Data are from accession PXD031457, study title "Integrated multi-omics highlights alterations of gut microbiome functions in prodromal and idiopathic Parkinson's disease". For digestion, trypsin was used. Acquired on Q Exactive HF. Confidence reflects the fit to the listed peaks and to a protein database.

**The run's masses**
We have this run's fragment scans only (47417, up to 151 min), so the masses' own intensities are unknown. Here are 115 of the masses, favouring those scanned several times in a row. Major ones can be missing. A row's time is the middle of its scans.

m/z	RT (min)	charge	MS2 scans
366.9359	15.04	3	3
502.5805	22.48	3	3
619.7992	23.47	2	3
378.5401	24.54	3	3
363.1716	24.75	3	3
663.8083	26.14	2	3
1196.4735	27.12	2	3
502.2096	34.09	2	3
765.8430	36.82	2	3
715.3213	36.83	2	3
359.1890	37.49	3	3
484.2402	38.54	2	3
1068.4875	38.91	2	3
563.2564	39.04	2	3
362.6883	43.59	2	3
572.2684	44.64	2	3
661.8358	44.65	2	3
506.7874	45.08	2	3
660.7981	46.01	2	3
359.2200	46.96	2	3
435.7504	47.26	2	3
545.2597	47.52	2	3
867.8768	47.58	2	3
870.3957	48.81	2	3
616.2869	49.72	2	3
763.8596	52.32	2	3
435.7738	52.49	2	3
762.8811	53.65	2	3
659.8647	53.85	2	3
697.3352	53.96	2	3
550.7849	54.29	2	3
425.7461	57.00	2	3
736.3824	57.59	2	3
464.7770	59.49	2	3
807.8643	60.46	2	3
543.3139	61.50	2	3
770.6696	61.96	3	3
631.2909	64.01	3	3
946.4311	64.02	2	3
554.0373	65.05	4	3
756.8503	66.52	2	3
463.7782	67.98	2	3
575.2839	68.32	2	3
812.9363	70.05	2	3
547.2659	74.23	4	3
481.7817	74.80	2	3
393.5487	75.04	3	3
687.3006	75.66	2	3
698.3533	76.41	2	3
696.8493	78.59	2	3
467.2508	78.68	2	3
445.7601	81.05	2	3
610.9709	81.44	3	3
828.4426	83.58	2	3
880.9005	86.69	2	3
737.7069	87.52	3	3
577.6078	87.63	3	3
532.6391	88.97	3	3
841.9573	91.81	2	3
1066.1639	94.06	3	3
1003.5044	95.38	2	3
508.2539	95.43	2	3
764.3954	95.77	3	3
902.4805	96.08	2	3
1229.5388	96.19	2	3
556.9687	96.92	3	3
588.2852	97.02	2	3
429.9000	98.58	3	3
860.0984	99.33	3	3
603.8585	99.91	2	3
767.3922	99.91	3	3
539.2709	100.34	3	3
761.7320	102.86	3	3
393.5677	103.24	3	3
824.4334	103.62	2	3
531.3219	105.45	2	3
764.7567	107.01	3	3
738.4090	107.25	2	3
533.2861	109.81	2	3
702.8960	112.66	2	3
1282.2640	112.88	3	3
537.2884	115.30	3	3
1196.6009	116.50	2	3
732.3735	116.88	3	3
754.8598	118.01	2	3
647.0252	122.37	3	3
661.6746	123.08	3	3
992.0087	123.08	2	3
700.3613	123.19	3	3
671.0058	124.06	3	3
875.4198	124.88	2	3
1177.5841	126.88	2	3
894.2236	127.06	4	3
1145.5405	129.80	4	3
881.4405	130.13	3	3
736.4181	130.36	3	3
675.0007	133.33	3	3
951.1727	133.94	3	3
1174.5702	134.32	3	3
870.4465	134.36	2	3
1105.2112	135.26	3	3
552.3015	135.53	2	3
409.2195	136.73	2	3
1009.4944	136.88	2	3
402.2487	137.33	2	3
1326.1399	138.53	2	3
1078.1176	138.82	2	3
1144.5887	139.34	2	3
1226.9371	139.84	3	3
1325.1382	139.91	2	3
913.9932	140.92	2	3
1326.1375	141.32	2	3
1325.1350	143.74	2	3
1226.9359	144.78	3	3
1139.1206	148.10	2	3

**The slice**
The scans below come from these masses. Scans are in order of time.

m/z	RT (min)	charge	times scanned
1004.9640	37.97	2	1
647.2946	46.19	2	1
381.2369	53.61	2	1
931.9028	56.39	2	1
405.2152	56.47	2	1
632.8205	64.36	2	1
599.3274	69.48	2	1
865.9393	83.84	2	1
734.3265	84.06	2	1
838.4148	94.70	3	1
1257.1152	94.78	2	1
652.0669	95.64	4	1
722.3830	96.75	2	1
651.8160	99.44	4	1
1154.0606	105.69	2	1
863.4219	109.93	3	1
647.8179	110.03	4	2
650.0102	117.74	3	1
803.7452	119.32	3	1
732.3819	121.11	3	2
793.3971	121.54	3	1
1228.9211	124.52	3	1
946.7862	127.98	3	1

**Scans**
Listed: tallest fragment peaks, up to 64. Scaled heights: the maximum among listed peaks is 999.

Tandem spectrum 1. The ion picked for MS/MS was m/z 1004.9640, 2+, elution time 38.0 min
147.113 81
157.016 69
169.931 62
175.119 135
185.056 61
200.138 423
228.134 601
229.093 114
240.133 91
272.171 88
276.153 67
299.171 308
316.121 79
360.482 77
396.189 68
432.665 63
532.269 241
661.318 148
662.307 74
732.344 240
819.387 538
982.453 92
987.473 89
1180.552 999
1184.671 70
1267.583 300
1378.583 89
Match: NLANNSQSPTYSAEQQEK
Confidence in the match: 99%
Next best: n/a
Annotated peaks: 147.113: y(1) +K, 276.153: y(2) +E, 532.269: y(4) +QQ, 661.318: y(5) +E, 732.344: y(6) +A, 819.387: y(7) +S, 982.453: y(8) +Y, 1180.552: y(10) +PT, 1267.583: y(11) +S, 228.134: b(2) +NL, 299.171: b(3) +A, 396.189: b(4)-NH3, 200.138: a(2), 229.093: NN internal

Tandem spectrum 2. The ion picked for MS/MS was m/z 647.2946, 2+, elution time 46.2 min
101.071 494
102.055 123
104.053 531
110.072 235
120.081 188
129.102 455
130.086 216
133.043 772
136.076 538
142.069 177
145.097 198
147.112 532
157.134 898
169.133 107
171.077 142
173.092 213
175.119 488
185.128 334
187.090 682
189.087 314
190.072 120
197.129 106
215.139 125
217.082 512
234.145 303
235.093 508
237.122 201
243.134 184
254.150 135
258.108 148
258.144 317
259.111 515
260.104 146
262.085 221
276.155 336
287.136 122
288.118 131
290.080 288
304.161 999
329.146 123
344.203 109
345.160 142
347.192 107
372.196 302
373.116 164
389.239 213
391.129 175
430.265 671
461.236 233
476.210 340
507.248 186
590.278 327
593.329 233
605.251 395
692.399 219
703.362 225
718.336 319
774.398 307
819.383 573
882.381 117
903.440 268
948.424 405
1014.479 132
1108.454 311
Match: MMQEAIENAEK
Confidence in the match: 99%
Next best: n/a
Annotated peaks: 147.112: y(1) +K, 276.155: y(2) +E, 347.192: y(3) +A, 461.236: y(4) +N, 590.278: y(5) +E, 703.362: y(6) +I, 774.398: y(7) +A, 903.440: y(8) +E, 129.102: y(1)-H2O, 130.086: y(1)-NH3, 258.144: y(2)-H2O, 1014.479: y(9)-NH3, 507.248: y(9)-H2O^2, 235.093: a(2), 329.146: QEA internal, 101.071: immonium Q, 102.055: immonium E, 104.053: immonium M

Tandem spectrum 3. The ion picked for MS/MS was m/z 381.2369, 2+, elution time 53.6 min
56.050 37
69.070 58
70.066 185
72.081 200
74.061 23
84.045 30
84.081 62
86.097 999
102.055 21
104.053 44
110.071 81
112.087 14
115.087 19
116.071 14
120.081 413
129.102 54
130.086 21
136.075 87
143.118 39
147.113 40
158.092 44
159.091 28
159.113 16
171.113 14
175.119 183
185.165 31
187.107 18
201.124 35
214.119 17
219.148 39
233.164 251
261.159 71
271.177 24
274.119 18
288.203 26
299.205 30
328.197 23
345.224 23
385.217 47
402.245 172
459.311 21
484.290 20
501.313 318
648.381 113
Match: IFVGGIR
Confidence in the match: 99%
Next best: n/a
Annotated peaks: 175.119: y(1) +R, 288.203: y(2) +I, 345.224: y(3) +G, 402.245: y(4) +G, 501.313: y(5) +V, 648.381: y(6) +F, 261.159: b(2) +IF, 158.092: y(1)-NH3, 271.177: y(2)-NH3, 328.197: y(3)-NH3, 385.217: y(4)-NH3, 484.290: y(5)-NH3, 233.164: a(2), 143.118: GI-CO internal, 171.113: GI internal, 214.119: VGG internal, 72.081: immonium V, 86.097: immonium L/I, 112.087: immonium R-NH3, 120.081: immonium F

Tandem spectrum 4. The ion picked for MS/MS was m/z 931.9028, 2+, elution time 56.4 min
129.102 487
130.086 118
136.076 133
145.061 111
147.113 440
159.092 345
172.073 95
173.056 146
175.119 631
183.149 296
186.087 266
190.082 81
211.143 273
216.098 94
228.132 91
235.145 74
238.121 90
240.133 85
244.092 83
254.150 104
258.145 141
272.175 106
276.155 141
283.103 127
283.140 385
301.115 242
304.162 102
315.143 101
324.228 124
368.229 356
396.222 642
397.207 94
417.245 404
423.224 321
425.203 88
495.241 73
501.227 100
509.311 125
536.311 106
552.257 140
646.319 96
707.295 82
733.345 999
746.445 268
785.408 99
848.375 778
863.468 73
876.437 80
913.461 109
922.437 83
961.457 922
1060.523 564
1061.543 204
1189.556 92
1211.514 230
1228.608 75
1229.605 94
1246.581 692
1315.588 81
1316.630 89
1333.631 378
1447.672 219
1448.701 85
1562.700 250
Match: DGQDNSGEVLDSNDLER
Confidence in the match: 99%
Next best: n/a
Annotated peaks: 175.119: y(1) +R, 304.162: y(2) +E, 417.245: y(3) +L, 646.319: y(5) +ND, 733.345: y(6) +S, 848.375: y(7) +D, 961.457: y(8) +L, 1060.523: y(9) +V, 1189.556: y(10) +E, 1246.581: y(11) +G, 1333.631: y(12) +S, 1447.672: y(13) +N, 1562.700: y(14) +D, 173.056: b(2) +DG, 301.115: b(3) +Q, 1315.588: y(12)-H2O, 283.103: b(3)-H2O, 145.061: a(2), 186.087: GQ internal, 216.098: QD-CO internal, 244.092: QD internal

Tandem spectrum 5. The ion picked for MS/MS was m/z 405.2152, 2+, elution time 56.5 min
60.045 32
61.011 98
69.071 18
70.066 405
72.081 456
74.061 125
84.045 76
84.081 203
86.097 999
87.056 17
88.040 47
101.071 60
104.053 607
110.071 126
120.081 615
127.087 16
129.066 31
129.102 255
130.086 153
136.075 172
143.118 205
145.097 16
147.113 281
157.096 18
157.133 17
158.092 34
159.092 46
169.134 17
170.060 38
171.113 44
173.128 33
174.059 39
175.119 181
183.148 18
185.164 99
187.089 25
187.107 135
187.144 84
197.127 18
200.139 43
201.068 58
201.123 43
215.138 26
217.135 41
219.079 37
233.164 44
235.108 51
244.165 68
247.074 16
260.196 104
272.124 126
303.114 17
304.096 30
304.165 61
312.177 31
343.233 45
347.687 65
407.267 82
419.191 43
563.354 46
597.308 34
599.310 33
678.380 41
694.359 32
Match: MDGVFLK
Confidence in the match: 80%
Next best: n/a
Annotated peaks: 147.113: y(1) +K, 260.196: y(2) +L, 407.267: y(3) +F, 563.354: y(5) +GV, 678.380: y(6) +D, 247.074: b(2) +MD, 304.096: b(3) +G, 129.102: y(1)-H2O, 130.086: y(1)-NH3, 219.079: a(2), 157.096: GV internal, 272.124: DGV internal, 304.165: GVF internal, 419.191: DGVF internal, 72.081: immonium V, 84.081: immonium K-NH3, 86.097: immonium L/I, 88.040: immonium D, 104.053: immonium M, 120.081: immonium F

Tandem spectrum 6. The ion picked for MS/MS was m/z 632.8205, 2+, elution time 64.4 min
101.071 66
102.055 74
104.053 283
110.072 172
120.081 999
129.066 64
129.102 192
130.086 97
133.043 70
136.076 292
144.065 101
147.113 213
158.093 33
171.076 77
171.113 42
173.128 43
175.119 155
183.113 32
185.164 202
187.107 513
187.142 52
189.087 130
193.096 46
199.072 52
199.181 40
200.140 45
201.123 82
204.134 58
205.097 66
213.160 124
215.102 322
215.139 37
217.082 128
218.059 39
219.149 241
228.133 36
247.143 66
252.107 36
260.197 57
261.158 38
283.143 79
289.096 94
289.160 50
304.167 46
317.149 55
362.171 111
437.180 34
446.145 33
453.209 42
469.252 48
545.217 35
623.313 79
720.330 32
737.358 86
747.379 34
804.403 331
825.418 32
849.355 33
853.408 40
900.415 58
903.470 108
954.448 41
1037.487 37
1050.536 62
Match: DVFVGNNC[Carbamidomethyl]VIK
Confidence in the match: 99%
Next best: n/a
Annotated peaks: 147.113: y(1) +K, 260.197: y(2) +I, 747.379: y(6), 804.403: y(7) +G, 903.470: y(8) +V, 1050.536: y(9) +F, 215.102: b(2) +DV, 362.171: b(3) +F, 129.102: y(1)-H2O, 130.086: y(1)-NH3, 187.107: a(2), 185.164: VI-CO internal, 213.160: VI internal, 219.149: VF-CO internal, 247.143: VF internal, 304.167: FVG internal, 446.145: GNNC[Carbamidomethyl] internal, 120.081: immonium F, 133.043: immonium C(cam)

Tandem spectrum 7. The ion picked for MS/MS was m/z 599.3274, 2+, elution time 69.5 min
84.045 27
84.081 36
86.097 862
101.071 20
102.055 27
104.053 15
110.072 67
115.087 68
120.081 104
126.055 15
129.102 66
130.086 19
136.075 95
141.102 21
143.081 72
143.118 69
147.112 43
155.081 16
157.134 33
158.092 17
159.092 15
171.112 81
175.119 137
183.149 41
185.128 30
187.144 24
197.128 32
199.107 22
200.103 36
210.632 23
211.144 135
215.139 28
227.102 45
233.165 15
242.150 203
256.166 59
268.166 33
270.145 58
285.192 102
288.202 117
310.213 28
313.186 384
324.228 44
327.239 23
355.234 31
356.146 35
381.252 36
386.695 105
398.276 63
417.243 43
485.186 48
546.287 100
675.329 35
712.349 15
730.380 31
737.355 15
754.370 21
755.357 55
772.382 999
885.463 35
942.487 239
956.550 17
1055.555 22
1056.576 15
Match: AAIGIPEEELR
Confidence in the match: 99%
Next best: n/a
Annotated peaks: 175.119: y(1) +R, 288.202: y(2) +L, 417.243: y(3) +E, 546.287: y(4) +E, 675.329: y(5) +E, 772.382: y(6) +P, 386.695: y(6)^2, 885.463: y(7) +I, 942.487: y(8) +G, 143.081: b(2) +AA, 256.166: b(3) +I, 313.186: b(4) +G, 158.092: y(1)-NH3, 754.370: y(6)-H2O, 755.357: y(6)-NH3, 115.087: a(2), 285.192: a(4), 143.118: IG-CO internal, 157.134: AI-CO internal, 171.112: IG internal, 183.149: IP-CO internal, 185.128: AI internal, 199.107: PE-CO internal, 211.144: IP internal, 227.102: PE internal, 242.150: AIG internal, 268.166: GIP internal, 355.234: AIGI internal, 356.146: PEE internal, 381.252: IGIP internal, 485.186: PEEE internal, 84.045: immonium E-H2O, 86.097: immonium L/I, 102.055: immonium E

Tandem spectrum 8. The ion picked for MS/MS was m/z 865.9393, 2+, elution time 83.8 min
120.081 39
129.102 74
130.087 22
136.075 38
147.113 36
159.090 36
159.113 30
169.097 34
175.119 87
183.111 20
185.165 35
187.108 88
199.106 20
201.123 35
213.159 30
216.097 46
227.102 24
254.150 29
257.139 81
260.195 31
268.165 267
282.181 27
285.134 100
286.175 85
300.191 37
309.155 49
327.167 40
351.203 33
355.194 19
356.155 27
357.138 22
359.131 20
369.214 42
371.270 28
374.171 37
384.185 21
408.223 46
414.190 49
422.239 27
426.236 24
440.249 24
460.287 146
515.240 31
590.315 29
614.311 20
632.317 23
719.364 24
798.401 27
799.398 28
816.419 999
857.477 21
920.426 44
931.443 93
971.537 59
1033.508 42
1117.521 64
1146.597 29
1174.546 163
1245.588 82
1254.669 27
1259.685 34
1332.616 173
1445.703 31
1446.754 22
Match: VSVISAGWDPGSDSVVR
Confidence in the match: 99%
Next best: n/a
Annotated peaks: 175.119: y(1) +R, 460.287: y(4) +SVV, 719.364: y(7) +GSD, 816.419: y(8) +P, 931.443: y(9) +D, 1117.521: y(10) +W, 1174.546: y(11) +G, 1245.588: y(12) +A, 1332.616: y(13) +S, 1445.703: y(14) +I, 187.108: b(2) +VS, 286.175: b(3) +V, 798.401: y(8)-H2O, 799.398: y(8)-NH3, 169.097: b(2)-H2O, 268.165: b(3)-H2O, 159.113: a(2), 183.111: IS-H2O internal, 185.165: VI-CO internal, 201.123: IS internal, 213.159: VI internal, 216.097: SAG internal, 282.181: SVI-H2O internal, 300.191: SVI internal, 357.138: DPGS internal, 159.090: immonium W

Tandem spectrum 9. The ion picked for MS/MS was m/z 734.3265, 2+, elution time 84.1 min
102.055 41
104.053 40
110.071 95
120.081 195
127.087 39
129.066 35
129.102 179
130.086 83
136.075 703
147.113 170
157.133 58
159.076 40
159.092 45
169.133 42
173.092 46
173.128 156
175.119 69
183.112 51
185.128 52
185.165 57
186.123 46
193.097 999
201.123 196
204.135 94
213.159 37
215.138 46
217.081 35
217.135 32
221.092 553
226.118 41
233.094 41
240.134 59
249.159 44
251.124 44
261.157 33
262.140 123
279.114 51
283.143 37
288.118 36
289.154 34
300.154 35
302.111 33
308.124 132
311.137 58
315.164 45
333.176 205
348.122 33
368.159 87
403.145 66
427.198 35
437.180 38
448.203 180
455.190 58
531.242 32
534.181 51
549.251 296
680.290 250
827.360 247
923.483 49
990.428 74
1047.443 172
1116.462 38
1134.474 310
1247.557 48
Match: GYLSGYFMTDADK
Confidence in the match: 99%
Next best: n/a
Annotated peaks: 147.113: y(1) +K, 262.140: y(2) +D, 333.176: y(3) +A, 448.203: y(4) +D, 549.251: y(5) +T, 680.290: y(6) +M, 827.360: y(7) +F, 990.428: y(8) +Y, 1047.443: y(9) +G, 1134.474: y(10) +S, 1247.557: y(11) +L, 221.092: b(2) +GY, 129.102: y(1)-H2O, 130.086: y(1)-NH3, 315.164: y(3)-H2O, 531.242: y(5)-H2O, 1116.462: y(10)-H2O, 193.097: a(2), 173.128: LS-CO internal, 183.112: LS-H2O internal, 201.123: LS internal, 217.081: TD internal, 233.094: MT internal, 279.114: FM internal, 283.143: YF-CO internal, 288.118: TDA internal, 308.124: SGY internal, 311.137: YF internal, 348.122: MTD internal, 368.159: GYF internal, 403.145: TDAD internal, 455.190: SGYF internal, 104.053: immonium M, 120.081: immonium F, 136.075: immonium Y

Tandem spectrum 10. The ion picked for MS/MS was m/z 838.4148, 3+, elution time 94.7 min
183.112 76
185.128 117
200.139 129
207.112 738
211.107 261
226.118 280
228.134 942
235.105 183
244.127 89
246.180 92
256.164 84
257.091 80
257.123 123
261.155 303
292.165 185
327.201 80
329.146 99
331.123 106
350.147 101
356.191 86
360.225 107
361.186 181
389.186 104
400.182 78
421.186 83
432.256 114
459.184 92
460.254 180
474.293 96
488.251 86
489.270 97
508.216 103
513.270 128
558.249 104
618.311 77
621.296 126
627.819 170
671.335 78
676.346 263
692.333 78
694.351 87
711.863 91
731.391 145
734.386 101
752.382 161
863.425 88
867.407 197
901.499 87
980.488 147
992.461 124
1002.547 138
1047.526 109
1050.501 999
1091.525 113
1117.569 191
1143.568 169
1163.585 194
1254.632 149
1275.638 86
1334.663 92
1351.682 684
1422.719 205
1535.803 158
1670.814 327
Match: AYWSDGAQVLAPHDTGIIEEVNK
Confidence in the match: 99%
Next best: n/a
Annotated peaks: 261.155: y(2) +NK, 360.225: y(3) +V, 489.270: y(4) +E, 618.311: y(5) +E, 731.391: y(6) +I, 901.499: y(8) +GI, 1002.547: y(9) +T, 1117.569: y(10) +D, 1254.632: y(11) +H, 627.819: y(11)^2, 1351.682: y(12) +P, 676.346: y(12)^2, 1422.719: y(13) +A, 711.863: y(13)^2, 1535.803: y(14) +L, 235.105: b(2) +AY, 421.186: b(3) +W, 508.216: b(4) +S, 1091.525: b(10), 244.127: y(2)-NH3, 1334.663: y(12)-NH3, 207.112: a(2), 257.123: GAQ internal, 331.123: SDGA internal, 350.147: PHD internal, 356.191: GAQV internal, 621.296: PHDTGI internal

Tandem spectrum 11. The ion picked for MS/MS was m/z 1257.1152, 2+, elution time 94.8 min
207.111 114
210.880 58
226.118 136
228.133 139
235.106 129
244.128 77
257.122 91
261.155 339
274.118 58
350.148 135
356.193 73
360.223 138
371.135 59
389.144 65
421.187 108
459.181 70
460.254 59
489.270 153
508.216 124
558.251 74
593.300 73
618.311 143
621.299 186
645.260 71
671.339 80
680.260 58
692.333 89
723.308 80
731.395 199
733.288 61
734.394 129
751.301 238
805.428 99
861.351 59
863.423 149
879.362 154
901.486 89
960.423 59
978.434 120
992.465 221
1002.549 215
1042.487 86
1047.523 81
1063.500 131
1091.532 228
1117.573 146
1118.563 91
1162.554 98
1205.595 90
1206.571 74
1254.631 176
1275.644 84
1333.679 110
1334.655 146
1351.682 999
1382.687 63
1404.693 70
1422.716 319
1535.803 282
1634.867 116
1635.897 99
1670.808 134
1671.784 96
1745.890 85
The same neutral mass as scan 10, in a different charge state and at about the same time. Shared peaks include that scan's y(6), y(8), y(9), y(10), y(11), y(12), y(13) and y(14).
Match: AYWSDGAQVLAPHDTGIIEEVNK
Confidence in the match: 99%
Next best: n/a
Annotated peaks: 261.155: y(2) +NK, 360.223: y(3) +V, 489.270: y(4) +E, 618.311: y(5) +E, 731.395: y(6) +I, 901.486: y(8) +GI, 1002.549: y(9) +T, 1117.573: y(10) +D, 1254.631: y(11) +H, 1351.682: y(12) +P, 1422.716: y(13) +A, 1535.803: y(14) +L, 1634.867: y(15) +V, 235.106: b(2) +AY, 421.187: b(3) +W, 508.216: b(4) +S, 680.260: b(6) +DG, 751.301: b(7) +A, 879.362: b(8) +Q, 978.434: b(9) +V, 1091.532: b(10) +L, 1162.554: b(11) +A, 244.128: y(2)-NH3, 1333.679: y(12)-H2O, 1334.655: y(12)-NH3, 1404.693: y(13)-H2O, 1745.890: y(16)-NH3, 733.288: b(7)-H2O, 861.351: b(8)-H2O, 960.423: b(9)-H2O, 207.111: a(2), 723.308: a(7), 228.133: QV internal, 257.122: GAQ internal, 274.118: WS internal, 350.148: YW internal, 356.193: GAQV internal, 371.135: WSD-H2O internal, 389.144: WSD internal, 621.299: PHDTGI internal

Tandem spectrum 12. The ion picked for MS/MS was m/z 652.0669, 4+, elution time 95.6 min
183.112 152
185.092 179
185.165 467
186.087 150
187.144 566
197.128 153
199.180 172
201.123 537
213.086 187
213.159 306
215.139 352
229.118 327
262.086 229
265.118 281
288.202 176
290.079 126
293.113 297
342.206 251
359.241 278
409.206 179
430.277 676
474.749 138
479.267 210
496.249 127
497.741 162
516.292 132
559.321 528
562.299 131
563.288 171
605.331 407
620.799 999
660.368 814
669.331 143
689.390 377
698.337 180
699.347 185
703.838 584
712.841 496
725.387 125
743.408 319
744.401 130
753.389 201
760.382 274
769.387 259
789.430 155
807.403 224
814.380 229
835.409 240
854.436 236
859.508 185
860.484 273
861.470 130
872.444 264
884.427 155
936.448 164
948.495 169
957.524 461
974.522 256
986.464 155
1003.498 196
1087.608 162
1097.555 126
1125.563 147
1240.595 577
Match: YEIHRDPTLDPSLMEM[Oxidation]TEAALR isolated at M+1
Confidence in the match: 98%
Next best: n/a
Annotated peaks: 288.202: y(2) +LR, 359.241: y(3) +A, 430.277: y(4) +A, 559.321: y(5) +E, 660.368: y(6) +T, 807.403: y(7) +M[Oxidation], 936.448: y(8) +E, 293.113: b(2) +YE, 699.347: b(5) +IHR, 814.380: b(6) +D, 1125.563: b(9) +PTL, 563.288: b(9)^2, 1240.595: b(10) +D, 620.799: b(10)^2, 669.331: b(11)^2 +P, 712.841: b(12)^2 +S, 769.387: b(13)^2 +L, 743.408: y(7)-CH4SO, 872.444: y(8)-CH4SO, 497.741: b(8)-H2O^2, 703.838: b(12)-H2O^2, 760.382: b(13)-H2O^2, 265.118: a(2), 183.112: SL-H2O internal, 185.092: PS internal, 187.144: TL-CO internal, 197.128: TL-H2O internal, 201.123: SL internal, 213.086: DP internal, 215.139: TL internal, 229.118: LD internal

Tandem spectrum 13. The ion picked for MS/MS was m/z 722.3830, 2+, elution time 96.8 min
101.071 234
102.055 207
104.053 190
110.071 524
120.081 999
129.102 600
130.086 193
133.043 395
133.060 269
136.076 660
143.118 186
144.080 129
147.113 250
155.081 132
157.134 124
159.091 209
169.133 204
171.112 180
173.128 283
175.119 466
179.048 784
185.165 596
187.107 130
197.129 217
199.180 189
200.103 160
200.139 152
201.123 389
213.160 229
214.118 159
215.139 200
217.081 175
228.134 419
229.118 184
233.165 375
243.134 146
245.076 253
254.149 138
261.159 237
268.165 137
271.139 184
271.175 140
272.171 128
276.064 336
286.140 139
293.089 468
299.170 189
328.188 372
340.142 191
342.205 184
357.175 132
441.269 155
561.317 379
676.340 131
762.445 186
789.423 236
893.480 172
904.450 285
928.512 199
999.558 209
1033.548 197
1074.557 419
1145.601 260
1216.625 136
Match: AGVAAGIDIDAFAPR
Confidence in the match: 99%
Next best: n/a
Annotated peaks: 175.119: y(1) +R, 272.171: y(2) +P, 561.317: y(5) +AFA, 676.340: y(6) +D, 789.423: y(7) +I, 904.450: y(8) +D, 1074.557: y(10) +GI, 1145.601: y(11) +A, 1216.625: y(12) +A, 228.134: b(3) +AGV, 299.170: b(4) +A, 101.071: a(2), 200.139: a(3), 271.175: a(4), 200.103: AAG internal, 286.140: GID internal, 357.175: AGID internal, 120.081: immonium F

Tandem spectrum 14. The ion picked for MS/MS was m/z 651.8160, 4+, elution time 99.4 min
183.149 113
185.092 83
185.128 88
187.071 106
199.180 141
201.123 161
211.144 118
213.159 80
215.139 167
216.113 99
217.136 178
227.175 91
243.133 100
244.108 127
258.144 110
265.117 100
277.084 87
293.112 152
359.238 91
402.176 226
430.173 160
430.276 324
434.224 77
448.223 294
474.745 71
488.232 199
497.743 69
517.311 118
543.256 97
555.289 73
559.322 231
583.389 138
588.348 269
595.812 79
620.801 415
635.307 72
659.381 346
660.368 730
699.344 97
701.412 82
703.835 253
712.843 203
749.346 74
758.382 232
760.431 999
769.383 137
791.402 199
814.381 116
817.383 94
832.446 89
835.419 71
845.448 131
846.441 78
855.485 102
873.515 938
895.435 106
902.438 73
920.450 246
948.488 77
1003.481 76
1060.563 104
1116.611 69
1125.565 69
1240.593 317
Match: YEIHRDPTLDPSLM[Oxidation]EMTEAALR
Confidence in the match: 99%
Next best: n/a
Annotated peaks: 359.238: y(3) +ALR, 430.276: y(4) +A, 559.322: y(5) +E, 660.368: y(6) +T, 791.402: y(7) +M, 920.450: y(8) +E, 293.112: b(2) +YE, 543.256: b(4) +IH, 814.381: b(6) +RD, 1125.565: b(9) +PTL, 1240.593: b(10) +D, 620.801: b(10)^2, 712.843: b(12)^2 +PS, 769.383: b(13)^2 +L, 749.346: b(19)^3, 902.438: y(8)-H2O, 1003.481: y(9)-CH4SO, 497.743: b(8)-H2O^2, 703.835: b(12)-H2O^2, 265.117: a(2)

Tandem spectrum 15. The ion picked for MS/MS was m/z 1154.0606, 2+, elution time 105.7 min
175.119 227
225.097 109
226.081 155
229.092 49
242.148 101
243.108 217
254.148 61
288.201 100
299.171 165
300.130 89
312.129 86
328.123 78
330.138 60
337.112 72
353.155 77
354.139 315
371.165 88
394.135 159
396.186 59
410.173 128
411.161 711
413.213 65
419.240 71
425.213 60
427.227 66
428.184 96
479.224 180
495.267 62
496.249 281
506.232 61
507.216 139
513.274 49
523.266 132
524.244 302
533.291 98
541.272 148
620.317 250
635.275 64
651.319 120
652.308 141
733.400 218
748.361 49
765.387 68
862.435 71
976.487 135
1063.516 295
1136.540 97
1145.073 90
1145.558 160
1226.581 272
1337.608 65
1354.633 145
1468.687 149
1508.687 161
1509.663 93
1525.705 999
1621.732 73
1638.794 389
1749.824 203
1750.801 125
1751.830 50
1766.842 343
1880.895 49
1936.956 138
Match: QNQGIQIGNQYSNELSNMLR
Confidence in the match: 99%
Next best: n/a
Annotated peaks: 175.119: y(1) +R, 288.201: y(2) +L, 419.240: y(3) +M, 533.291: y(4) +N, 620.317: y(5) +S, 733.400: y(6) +L, 862.435: y(7) +E, 976.487: y(8) +N, 1063.516: y(9) +S, 1226.581: y(10) +Y, 1354.633: y(11) +Q, 1468.687: y(12) +N, 1525.705: y(13) +G, 1638.794: y(14) +I, 1766.842: y(15) +Q, 1936.956: y(17) +GI, 243.108: b(2) +QN, 371.165: b(3) +Q, 428.184: b(4) +G, 541.272: b(5) +I, 1337.608: y(11)-NH3, 1508.687: y(13)-NH3, 1749.824: y(15)-NH3, 225.097: b(2)-H2O, 226.081: b(2)-NH3, 353.155: b(3)-H2O, 354.139: b(3)-NH3, 410.173: b(4)-H2O, 411.161: b(4)-NH3, 523.266: b(5)-H2O, 524.244: b(5)-NH3, 651.319: b(6)-H2O, 652.308: b(6)-NH3, 765.387: b(7)-NH3, 513.274: a(5), 1145.558: precursor-NH3^2, 242.148: IQ internal, 299.171: QGI internal, 300.130: NQG internal, 413.213: NQGI internal, 427.227: QGIQ internal

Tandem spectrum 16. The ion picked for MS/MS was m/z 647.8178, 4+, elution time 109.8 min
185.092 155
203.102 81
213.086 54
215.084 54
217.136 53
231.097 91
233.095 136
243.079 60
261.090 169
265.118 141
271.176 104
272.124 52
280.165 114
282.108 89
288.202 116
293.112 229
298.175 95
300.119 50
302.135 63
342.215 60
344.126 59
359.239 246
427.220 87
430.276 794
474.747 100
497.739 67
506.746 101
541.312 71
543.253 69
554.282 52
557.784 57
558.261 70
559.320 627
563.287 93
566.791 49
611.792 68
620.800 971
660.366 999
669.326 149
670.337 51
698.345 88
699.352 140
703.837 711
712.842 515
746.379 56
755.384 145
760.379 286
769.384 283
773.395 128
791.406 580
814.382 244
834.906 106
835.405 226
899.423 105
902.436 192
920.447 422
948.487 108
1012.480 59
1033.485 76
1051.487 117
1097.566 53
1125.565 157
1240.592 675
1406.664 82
Compared with scan 14, the neutral mass is about 15.99 Da lighter. Recurring here: scan 14's b(12)^2, b(13)^2, y(3), y(4), y(5), y(6), y(7) and y(8).
Match: YEIHRDPTLDPSLMEMTEAALR
Confidence in the match: 99%
Next best: n/a
Annotated peaks: 288.202: y(2) +LR, 359.239: y(3) +A, 430.276: y(4) +A, 559.320: y(5) +E, 280.165: y(5)^2, 660.366: y(6) +T, 791.406: y(7) +M, 920.447: y(8) +E, 1051.487: y(9) +M, 293.112: b(2) +YE, 543.253: b(4) +IH, 699.352: b(5) +R, 814.382: b(6) +D, 1012.480: b(8) +PT, 506.746: b(8)^2, 1125.565: b(9) +L, 563.287: b(9)^2, 1240.592: b(10) +D, 620.800: b(10)^2, 669.326: b(11)^2 +P, 712.842: b(12)^2 +S, 769.384: b(13)^2 +L, 834.906: b(14)^2 +M, 899.423: b(15)^2 +E, 271.176: y(2)-NH3, 342.215: y(3)-NH3, 541.312: y(5)-H2O, 773.395: y(7)-H2O, 902.436: y(8)-H2O, 1033.485: y(9)-H2O, 497.739: b(8)-H2O^2, 554.282: b(9)-H2O^2, 611.792: b(10)-H2O^2, 1406.664: b(12)-H2O, 703.837: b(12)-H2O^2, 760.379: b(13)-H2O^2, 265.118: a(2), 1097.566: a(9), 185.092: PS internal, 203.102: TE-CO internal, 213.086: DP internal, 215.084: MT-H2O internal, 231.097: TE internal, 233.095: MT internal, 243.079: ME-H2O internal, 261.090: ME internal, 272.124: EAA internal, 282.108: DPS-H2O internal, 298.175: PSL internal, 300.119: DPS internal, 302.135: TEA internal, 427.220: DPTL internal, 558.261: PSLME internal

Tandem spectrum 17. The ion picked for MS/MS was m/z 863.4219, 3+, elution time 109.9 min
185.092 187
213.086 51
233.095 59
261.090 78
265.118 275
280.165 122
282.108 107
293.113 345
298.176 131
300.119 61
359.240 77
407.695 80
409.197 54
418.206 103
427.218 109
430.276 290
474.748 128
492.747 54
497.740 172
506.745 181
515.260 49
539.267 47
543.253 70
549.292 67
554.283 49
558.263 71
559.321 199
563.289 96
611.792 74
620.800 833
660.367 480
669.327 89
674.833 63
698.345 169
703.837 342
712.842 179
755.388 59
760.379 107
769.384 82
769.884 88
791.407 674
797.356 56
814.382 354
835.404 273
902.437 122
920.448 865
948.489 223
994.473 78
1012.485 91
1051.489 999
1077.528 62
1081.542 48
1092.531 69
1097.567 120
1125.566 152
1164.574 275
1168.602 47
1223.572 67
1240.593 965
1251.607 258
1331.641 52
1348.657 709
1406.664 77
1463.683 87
Same neutral mass as scan 16, in a different charge state and at about the same time. Shared peaks include that scan's y(3), y(4), y(5), y(5)^2, y(6), y(7), y(8) and y(9).
Match: YEIHRDPTLDPSLMEMTEAALR
Confidence in the match: 99%
Next best: n/a
Annotated peaks: 359.240: y(3) +ALR, 430.276: y(4) +A, 559.321: y(5) +E, 280.165: y(5)^2, 660.367: y(6) +T, 791.407: y(7) +M, 920.448: y(8) +E, 1051.489: y(9) +M, 1164.574: y(10) +L, 1251.607: y(11) +S, 1348.657: y(12) +P, 674.833: y(12)^2, 1463.683: y(13) +D, 293.113: b(2) +YE, 543.253: b(4) +IH, 814.382: b(6) +RD, 407.695: b(6)^2, 1012.485: b(8) +PT, 506.745: b(8)^2, 1125.566: b(9) +L, 563.289: b(9)^2, 1240.593: b(10) +D, 620.800: b(10)^2, 669.327: b(11)^2 +P, 712.842: b(12)^2 +S, 769.384: b(13)^2 +L, 902.437: y(8)-H2O, 1331.641: y(12)-NH3, 797.356: b(6)-NH3, 994.473: b(8)-H2O, 497.740: b(8)-H2O^2, 554.283: b(9)-H2O^2, 1223.572: b(10)-NH3, 611.792: b(10)-H2O^2, 1406.664: b(12)-H2O, 703.837: b(12)-H2O^2, 760.379: b(13)-H2O^2, 265.118: a(2), 515.260: a(4), 1097.567: a(9), 185.092: PS internal, 213.086: DP internal, 233.095: MT internal, 261.090: ME internal, 282.108: DPS-H2O internal, 298.176: PSL internal, 300.119: DPS internal, 409.197: HRD internal, 427.218: DPTL internal, 769.884: b(13)^2 isotope

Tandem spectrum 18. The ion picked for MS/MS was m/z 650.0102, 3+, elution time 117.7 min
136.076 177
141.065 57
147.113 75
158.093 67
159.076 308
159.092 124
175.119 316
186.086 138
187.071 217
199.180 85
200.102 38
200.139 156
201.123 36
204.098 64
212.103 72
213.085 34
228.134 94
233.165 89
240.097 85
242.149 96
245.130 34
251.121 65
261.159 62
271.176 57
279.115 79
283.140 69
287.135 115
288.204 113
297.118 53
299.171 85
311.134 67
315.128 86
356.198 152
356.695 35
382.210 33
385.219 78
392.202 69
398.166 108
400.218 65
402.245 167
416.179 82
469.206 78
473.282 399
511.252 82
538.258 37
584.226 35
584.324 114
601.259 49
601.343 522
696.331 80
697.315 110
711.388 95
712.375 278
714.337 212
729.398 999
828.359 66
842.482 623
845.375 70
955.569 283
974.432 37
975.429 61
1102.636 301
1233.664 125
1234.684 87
Match: DAQTANIMFLIQQANLR isolated at M+1
Confidence in the match: 99%
Next best: n/a
Annotated peaks: 175.119: y(1) +R, 288.204: y(2) +L, 402.245: y(3) +N, 473.282: y(4) +A, 601.343: y(5) +Q, 729.398: y(6) +Q, 842.482: y(7) +I, 955.569: y(8) +L, 1102.636: y(9) +F, 1233.664: y(10) +M, 187.071: b(2) +DA, 315.128: b(3) +Q, 416.179: b(4) +T, 601.259: b(6) +AN, 714.337: b(7) +I, 845.375: b(8) +M, 158.093: y(1)-NH3, 271.176: y(2)-NH3, 385.219: y(3)-NH3, 584.324: y(5)-NH3, 712.375: y(6)-NH3, 356.695: y(6)-NH3^2, 297.118: b(3)-H2O, 398.166: b(4)-H2O, 469.206: b(5)-H2O, 584.226: b(6)-NH3, 696.331: b(7)-H2O, 697.315: b(7)-NH3, 828.359: b(8)-NH3, 974.432: b(9)-H2O, 975.429: b(9)-NH3, 159.076: a(2), 287.135: a(3), 186.086: AN internal, 200.102: AQ internal, 200.139: NI-CO internal, 228.134: NI internal, 233.165: FL-CO internal, 242.149: IQ internal, 245.130: IM internal, 251.121: MF-CO internal, 261.159: FL internal, 279.115: MF internal, 299.171: ANI internal, 392.202: IMF internal, 400.218: TANI internal

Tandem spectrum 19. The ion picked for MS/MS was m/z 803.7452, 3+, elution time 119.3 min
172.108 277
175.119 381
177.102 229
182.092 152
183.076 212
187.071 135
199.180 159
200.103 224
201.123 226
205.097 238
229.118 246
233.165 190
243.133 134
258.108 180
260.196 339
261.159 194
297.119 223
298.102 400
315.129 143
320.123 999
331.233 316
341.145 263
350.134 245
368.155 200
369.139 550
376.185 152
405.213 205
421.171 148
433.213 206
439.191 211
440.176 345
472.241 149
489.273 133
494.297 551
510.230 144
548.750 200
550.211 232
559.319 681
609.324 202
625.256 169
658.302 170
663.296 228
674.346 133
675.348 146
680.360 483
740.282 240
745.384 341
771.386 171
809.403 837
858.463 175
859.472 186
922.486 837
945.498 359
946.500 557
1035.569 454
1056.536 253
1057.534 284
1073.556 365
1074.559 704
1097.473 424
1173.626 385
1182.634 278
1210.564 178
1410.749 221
Match: none found

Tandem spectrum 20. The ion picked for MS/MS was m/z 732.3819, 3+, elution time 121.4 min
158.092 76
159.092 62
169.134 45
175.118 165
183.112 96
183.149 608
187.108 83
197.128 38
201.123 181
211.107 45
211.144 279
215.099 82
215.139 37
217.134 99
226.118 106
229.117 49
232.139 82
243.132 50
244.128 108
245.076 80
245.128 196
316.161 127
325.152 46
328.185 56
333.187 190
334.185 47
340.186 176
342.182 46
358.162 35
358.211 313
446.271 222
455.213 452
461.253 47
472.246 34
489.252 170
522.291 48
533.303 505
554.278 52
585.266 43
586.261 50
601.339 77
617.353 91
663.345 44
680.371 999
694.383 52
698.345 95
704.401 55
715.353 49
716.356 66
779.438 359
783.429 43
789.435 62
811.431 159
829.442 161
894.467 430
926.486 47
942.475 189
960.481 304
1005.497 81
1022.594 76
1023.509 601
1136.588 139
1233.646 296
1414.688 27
Match: EDVIPSGIPQAEDRALESLR
Confidence in the match: 30%
Next best: n/a
Annotated peaks: 175.118: y(1) +R, 617.353: y(5), 926.486: y(17)^2, 245.076: b(2) +ED, 554.278: b(5) +VIP, 698.345: b(7) +SG, 811.431: b(8) +I, 158.092: y(1)-NH3, 358.211: y(3)-NH3, 244.128: y(4)-NH3^2

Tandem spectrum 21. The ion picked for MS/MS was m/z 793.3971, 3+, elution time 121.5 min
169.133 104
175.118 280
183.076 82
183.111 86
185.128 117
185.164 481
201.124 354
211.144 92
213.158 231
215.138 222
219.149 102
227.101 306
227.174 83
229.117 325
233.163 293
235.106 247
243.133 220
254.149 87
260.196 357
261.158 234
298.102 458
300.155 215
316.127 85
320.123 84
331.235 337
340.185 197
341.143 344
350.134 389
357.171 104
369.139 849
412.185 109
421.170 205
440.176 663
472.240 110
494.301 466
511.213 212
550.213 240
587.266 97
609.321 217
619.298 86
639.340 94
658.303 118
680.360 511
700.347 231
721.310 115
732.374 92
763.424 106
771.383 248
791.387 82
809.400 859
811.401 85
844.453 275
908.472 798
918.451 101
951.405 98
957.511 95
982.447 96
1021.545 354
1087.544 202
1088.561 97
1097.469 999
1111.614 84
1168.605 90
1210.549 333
Match: [Gln->pyro-Glu]-QADAAADDKIDLFLVEADYALK
Confidence in the match: 99%
Next best: n/a
Annotated peaks: 260.196: y(2) +LK, 331.235: y(3) +A, 494.301: y(4) +Y, 609.321: y(5) +D, 680.360: y(6) +A, 809.400: y(7) +E, 908.472: y(8) +V, 1021.545: y(9) +L, 183.076: b(2) +[Gln->pyro-Glu]-QA, 298.102: b(3) +D, 369.139: b(4) +A, 440.176: b(5) +A, 511.213: b(6) +A, 982.447: b(10), 1097.469: b(11) +D, 1210.549: b(12) +L, 791.387: y(7)-H2O, 341.143: a(4), 185.128: AL internal, 185.164: LV-CO internal, 201.124: ID-CO internal, 213.158: LV internal, 229.117: ID internal, 233.163: LF-CO internal, 235.106: YA internal, 261.158: LF internal, 300.155: VEA internal, 350.134: ADY internal, 421.170: ADYA internal, 472.240: DDKI internal

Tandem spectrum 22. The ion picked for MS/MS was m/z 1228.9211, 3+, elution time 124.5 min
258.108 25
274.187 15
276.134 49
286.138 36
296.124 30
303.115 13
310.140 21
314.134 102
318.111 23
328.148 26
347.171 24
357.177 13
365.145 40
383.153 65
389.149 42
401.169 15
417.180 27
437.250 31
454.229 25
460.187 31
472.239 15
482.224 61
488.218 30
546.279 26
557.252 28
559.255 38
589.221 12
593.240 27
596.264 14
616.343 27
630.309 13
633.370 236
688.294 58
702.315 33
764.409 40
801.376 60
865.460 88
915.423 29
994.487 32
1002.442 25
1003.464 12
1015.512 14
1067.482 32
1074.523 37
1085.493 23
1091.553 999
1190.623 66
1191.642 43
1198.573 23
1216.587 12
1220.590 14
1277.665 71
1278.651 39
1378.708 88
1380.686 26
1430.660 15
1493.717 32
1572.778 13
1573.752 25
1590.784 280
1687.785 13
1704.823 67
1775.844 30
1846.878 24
Match: MAVDAAELNSTLVDMFQAANPDTSVPETMPVYVR isolated at M+2
Confidence in the match: 98%
Next best: n/a
Annotated peaks: 274.187: y(2) +VR, 437.250: y(3) +Y, 633.370: y(5) +PV, 764.409: y(6) +M, 865.460: y(7) +T, 994.487: y(8) +E, 1091.553: y(9) +P, 546.279: y(9)^2, 1190.623: y(10) +V, 1277.665: y(11) +S, 1378.708: y(12) +T, 1493.717: y(13) +D, 1590.784: y(14) +P, 1704.823: y(15) +N, 1775.844: y(16) +A, 1846.878: y(17) +A, 417.180: b(4), 488.218: b(5) +A, 559.255: b(6) +A, 688.294: b(7) +E, 801.376: b(8) +L, 915.423: b(9) +N, 1002.442: b(10) +S, 1216.587: b(12) +TL, 1430.660: b(14) +VD, 616.343: y(5)-NH3, 1074.523: y(9)-NH3, 1572.778: y(14)-H2O, 1573.752: y(14)-NH3, 1687.785: y(15)-NH3, 1085.493: b(11)-H2O, 1198.573: b(12)-H2O, 258.108: DAA internal, 276.134: FQ internal, 286.138: AVD internal, 296.124: PDT-H2O internal, 310.140: PET-H2O internal, 314.134: PDT internal, 328.148: PET internal, 347.171: FQA internal, 357.177: ELN internal, 401.169: PDTS internal

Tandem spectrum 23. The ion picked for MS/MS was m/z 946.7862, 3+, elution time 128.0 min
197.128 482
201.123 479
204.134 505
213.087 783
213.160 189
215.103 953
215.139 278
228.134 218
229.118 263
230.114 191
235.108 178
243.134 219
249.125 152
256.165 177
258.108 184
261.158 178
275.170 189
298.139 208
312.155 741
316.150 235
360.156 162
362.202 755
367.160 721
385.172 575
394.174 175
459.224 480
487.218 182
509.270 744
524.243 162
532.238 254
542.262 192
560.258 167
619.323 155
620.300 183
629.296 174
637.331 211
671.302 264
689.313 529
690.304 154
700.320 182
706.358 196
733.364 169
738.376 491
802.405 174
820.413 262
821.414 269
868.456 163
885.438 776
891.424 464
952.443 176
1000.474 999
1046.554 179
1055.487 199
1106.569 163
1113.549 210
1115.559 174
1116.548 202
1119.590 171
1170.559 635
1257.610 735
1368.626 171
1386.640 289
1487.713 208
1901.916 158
Match: DVTSFPDVFTELTESGIDFTQFSAGK
Confidence in the match: 99%
Next best: n/a
Annotated peaks: 204.134: y(2) +GK, 275.170: y(3) +A, 362.202: y(4) +S, 509.270: y(5) +F, 637.331: y(6) +Q, 738.376: y(7) +T, 885.438: y(8) +F, 1000.474: y(9) +D, 1113.549: y(10) +I, 1170.559: y(11) +G, 1257.610: y(12) +S, 1386.640: y(13) +E, 1487.713: y(14) +T, 215.103: b(2) +DV, 316.150: b(3) +T, 619.323: y(6)-H2O, 620.300: y(6)-NH3, 1368.626: y(13)-H2O, 298.139: b(3)-H2O, 385.172: b(4)-H2O, 532.238: b(5)-H2O, 629.296: b(6)-H2O, 197.128: LT-H2O internal, 201.123: VT internal, 213.087: PD internal, 215.139: LT internal, 229.118: ID internal, 230.114: TQ internal, 235.108: SF internal, 243.134: EL internal, 249.125: FT internal, 312.155: PDV internal, 360.156: FPD internal, 459.224: FPDV internal, 689.313: PDVFTE internal

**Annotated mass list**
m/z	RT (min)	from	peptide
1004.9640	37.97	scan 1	NLANNSQSPTYSAEQQEK
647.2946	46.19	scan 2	MMQEAIENAEK
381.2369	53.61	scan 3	IFVGGIR
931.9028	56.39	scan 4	DGQDNSGEVLDSNDLER
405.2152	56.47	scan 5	MDGVFLK (uncertain)
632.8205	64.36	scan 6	DVFVGNNC[Carbamidomethyl]VIK
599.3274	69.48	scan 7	AAIGIPEEELR
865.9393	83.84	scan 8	VSVISAGWDPGSDSVVR
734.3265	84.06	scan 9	GYLSGYFMTDADK
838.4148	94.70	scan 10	AYWSDGAQVLAPHDTGIIEEVNK
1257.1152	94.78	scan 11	AYWSDGAQVLAPHDTGIIEEVNK
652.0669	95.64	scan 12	YEIHRDPTLDPSLMEM[Oxidation]TEAALR isolated at M+1
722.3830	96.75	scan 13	AGVAAGIDIDAFAPR
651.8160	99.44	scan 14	YEIHRDPTLDPSLM[Oxidation]EMTEAALR
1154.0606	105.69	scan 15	QNQGIQIGNQYSNELSNMLR
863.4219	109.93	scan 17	YEIHRDPTLDPSLMEMTEAALR
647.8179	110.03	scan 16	YEIHRDPTLDPSLMEMTEAALR
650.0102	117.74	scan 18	DAQTANIMFLIQQANLR isolated at M+1
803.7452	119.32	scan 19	unlabelled
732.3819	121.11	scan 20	EDVIPSGIPQAEDRALESLR (only a guess)
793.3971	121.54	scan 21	[Gln->pyro-Glu]-QADAAADDKIDLFLVEADYALK
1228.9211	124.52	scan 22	MAVDAAELNSTLVDMFQAANPDTSVPETMPVYVR isolated at M+2
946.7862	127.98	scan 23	DVTSFPDVFTELTESGIDFTQFSAGK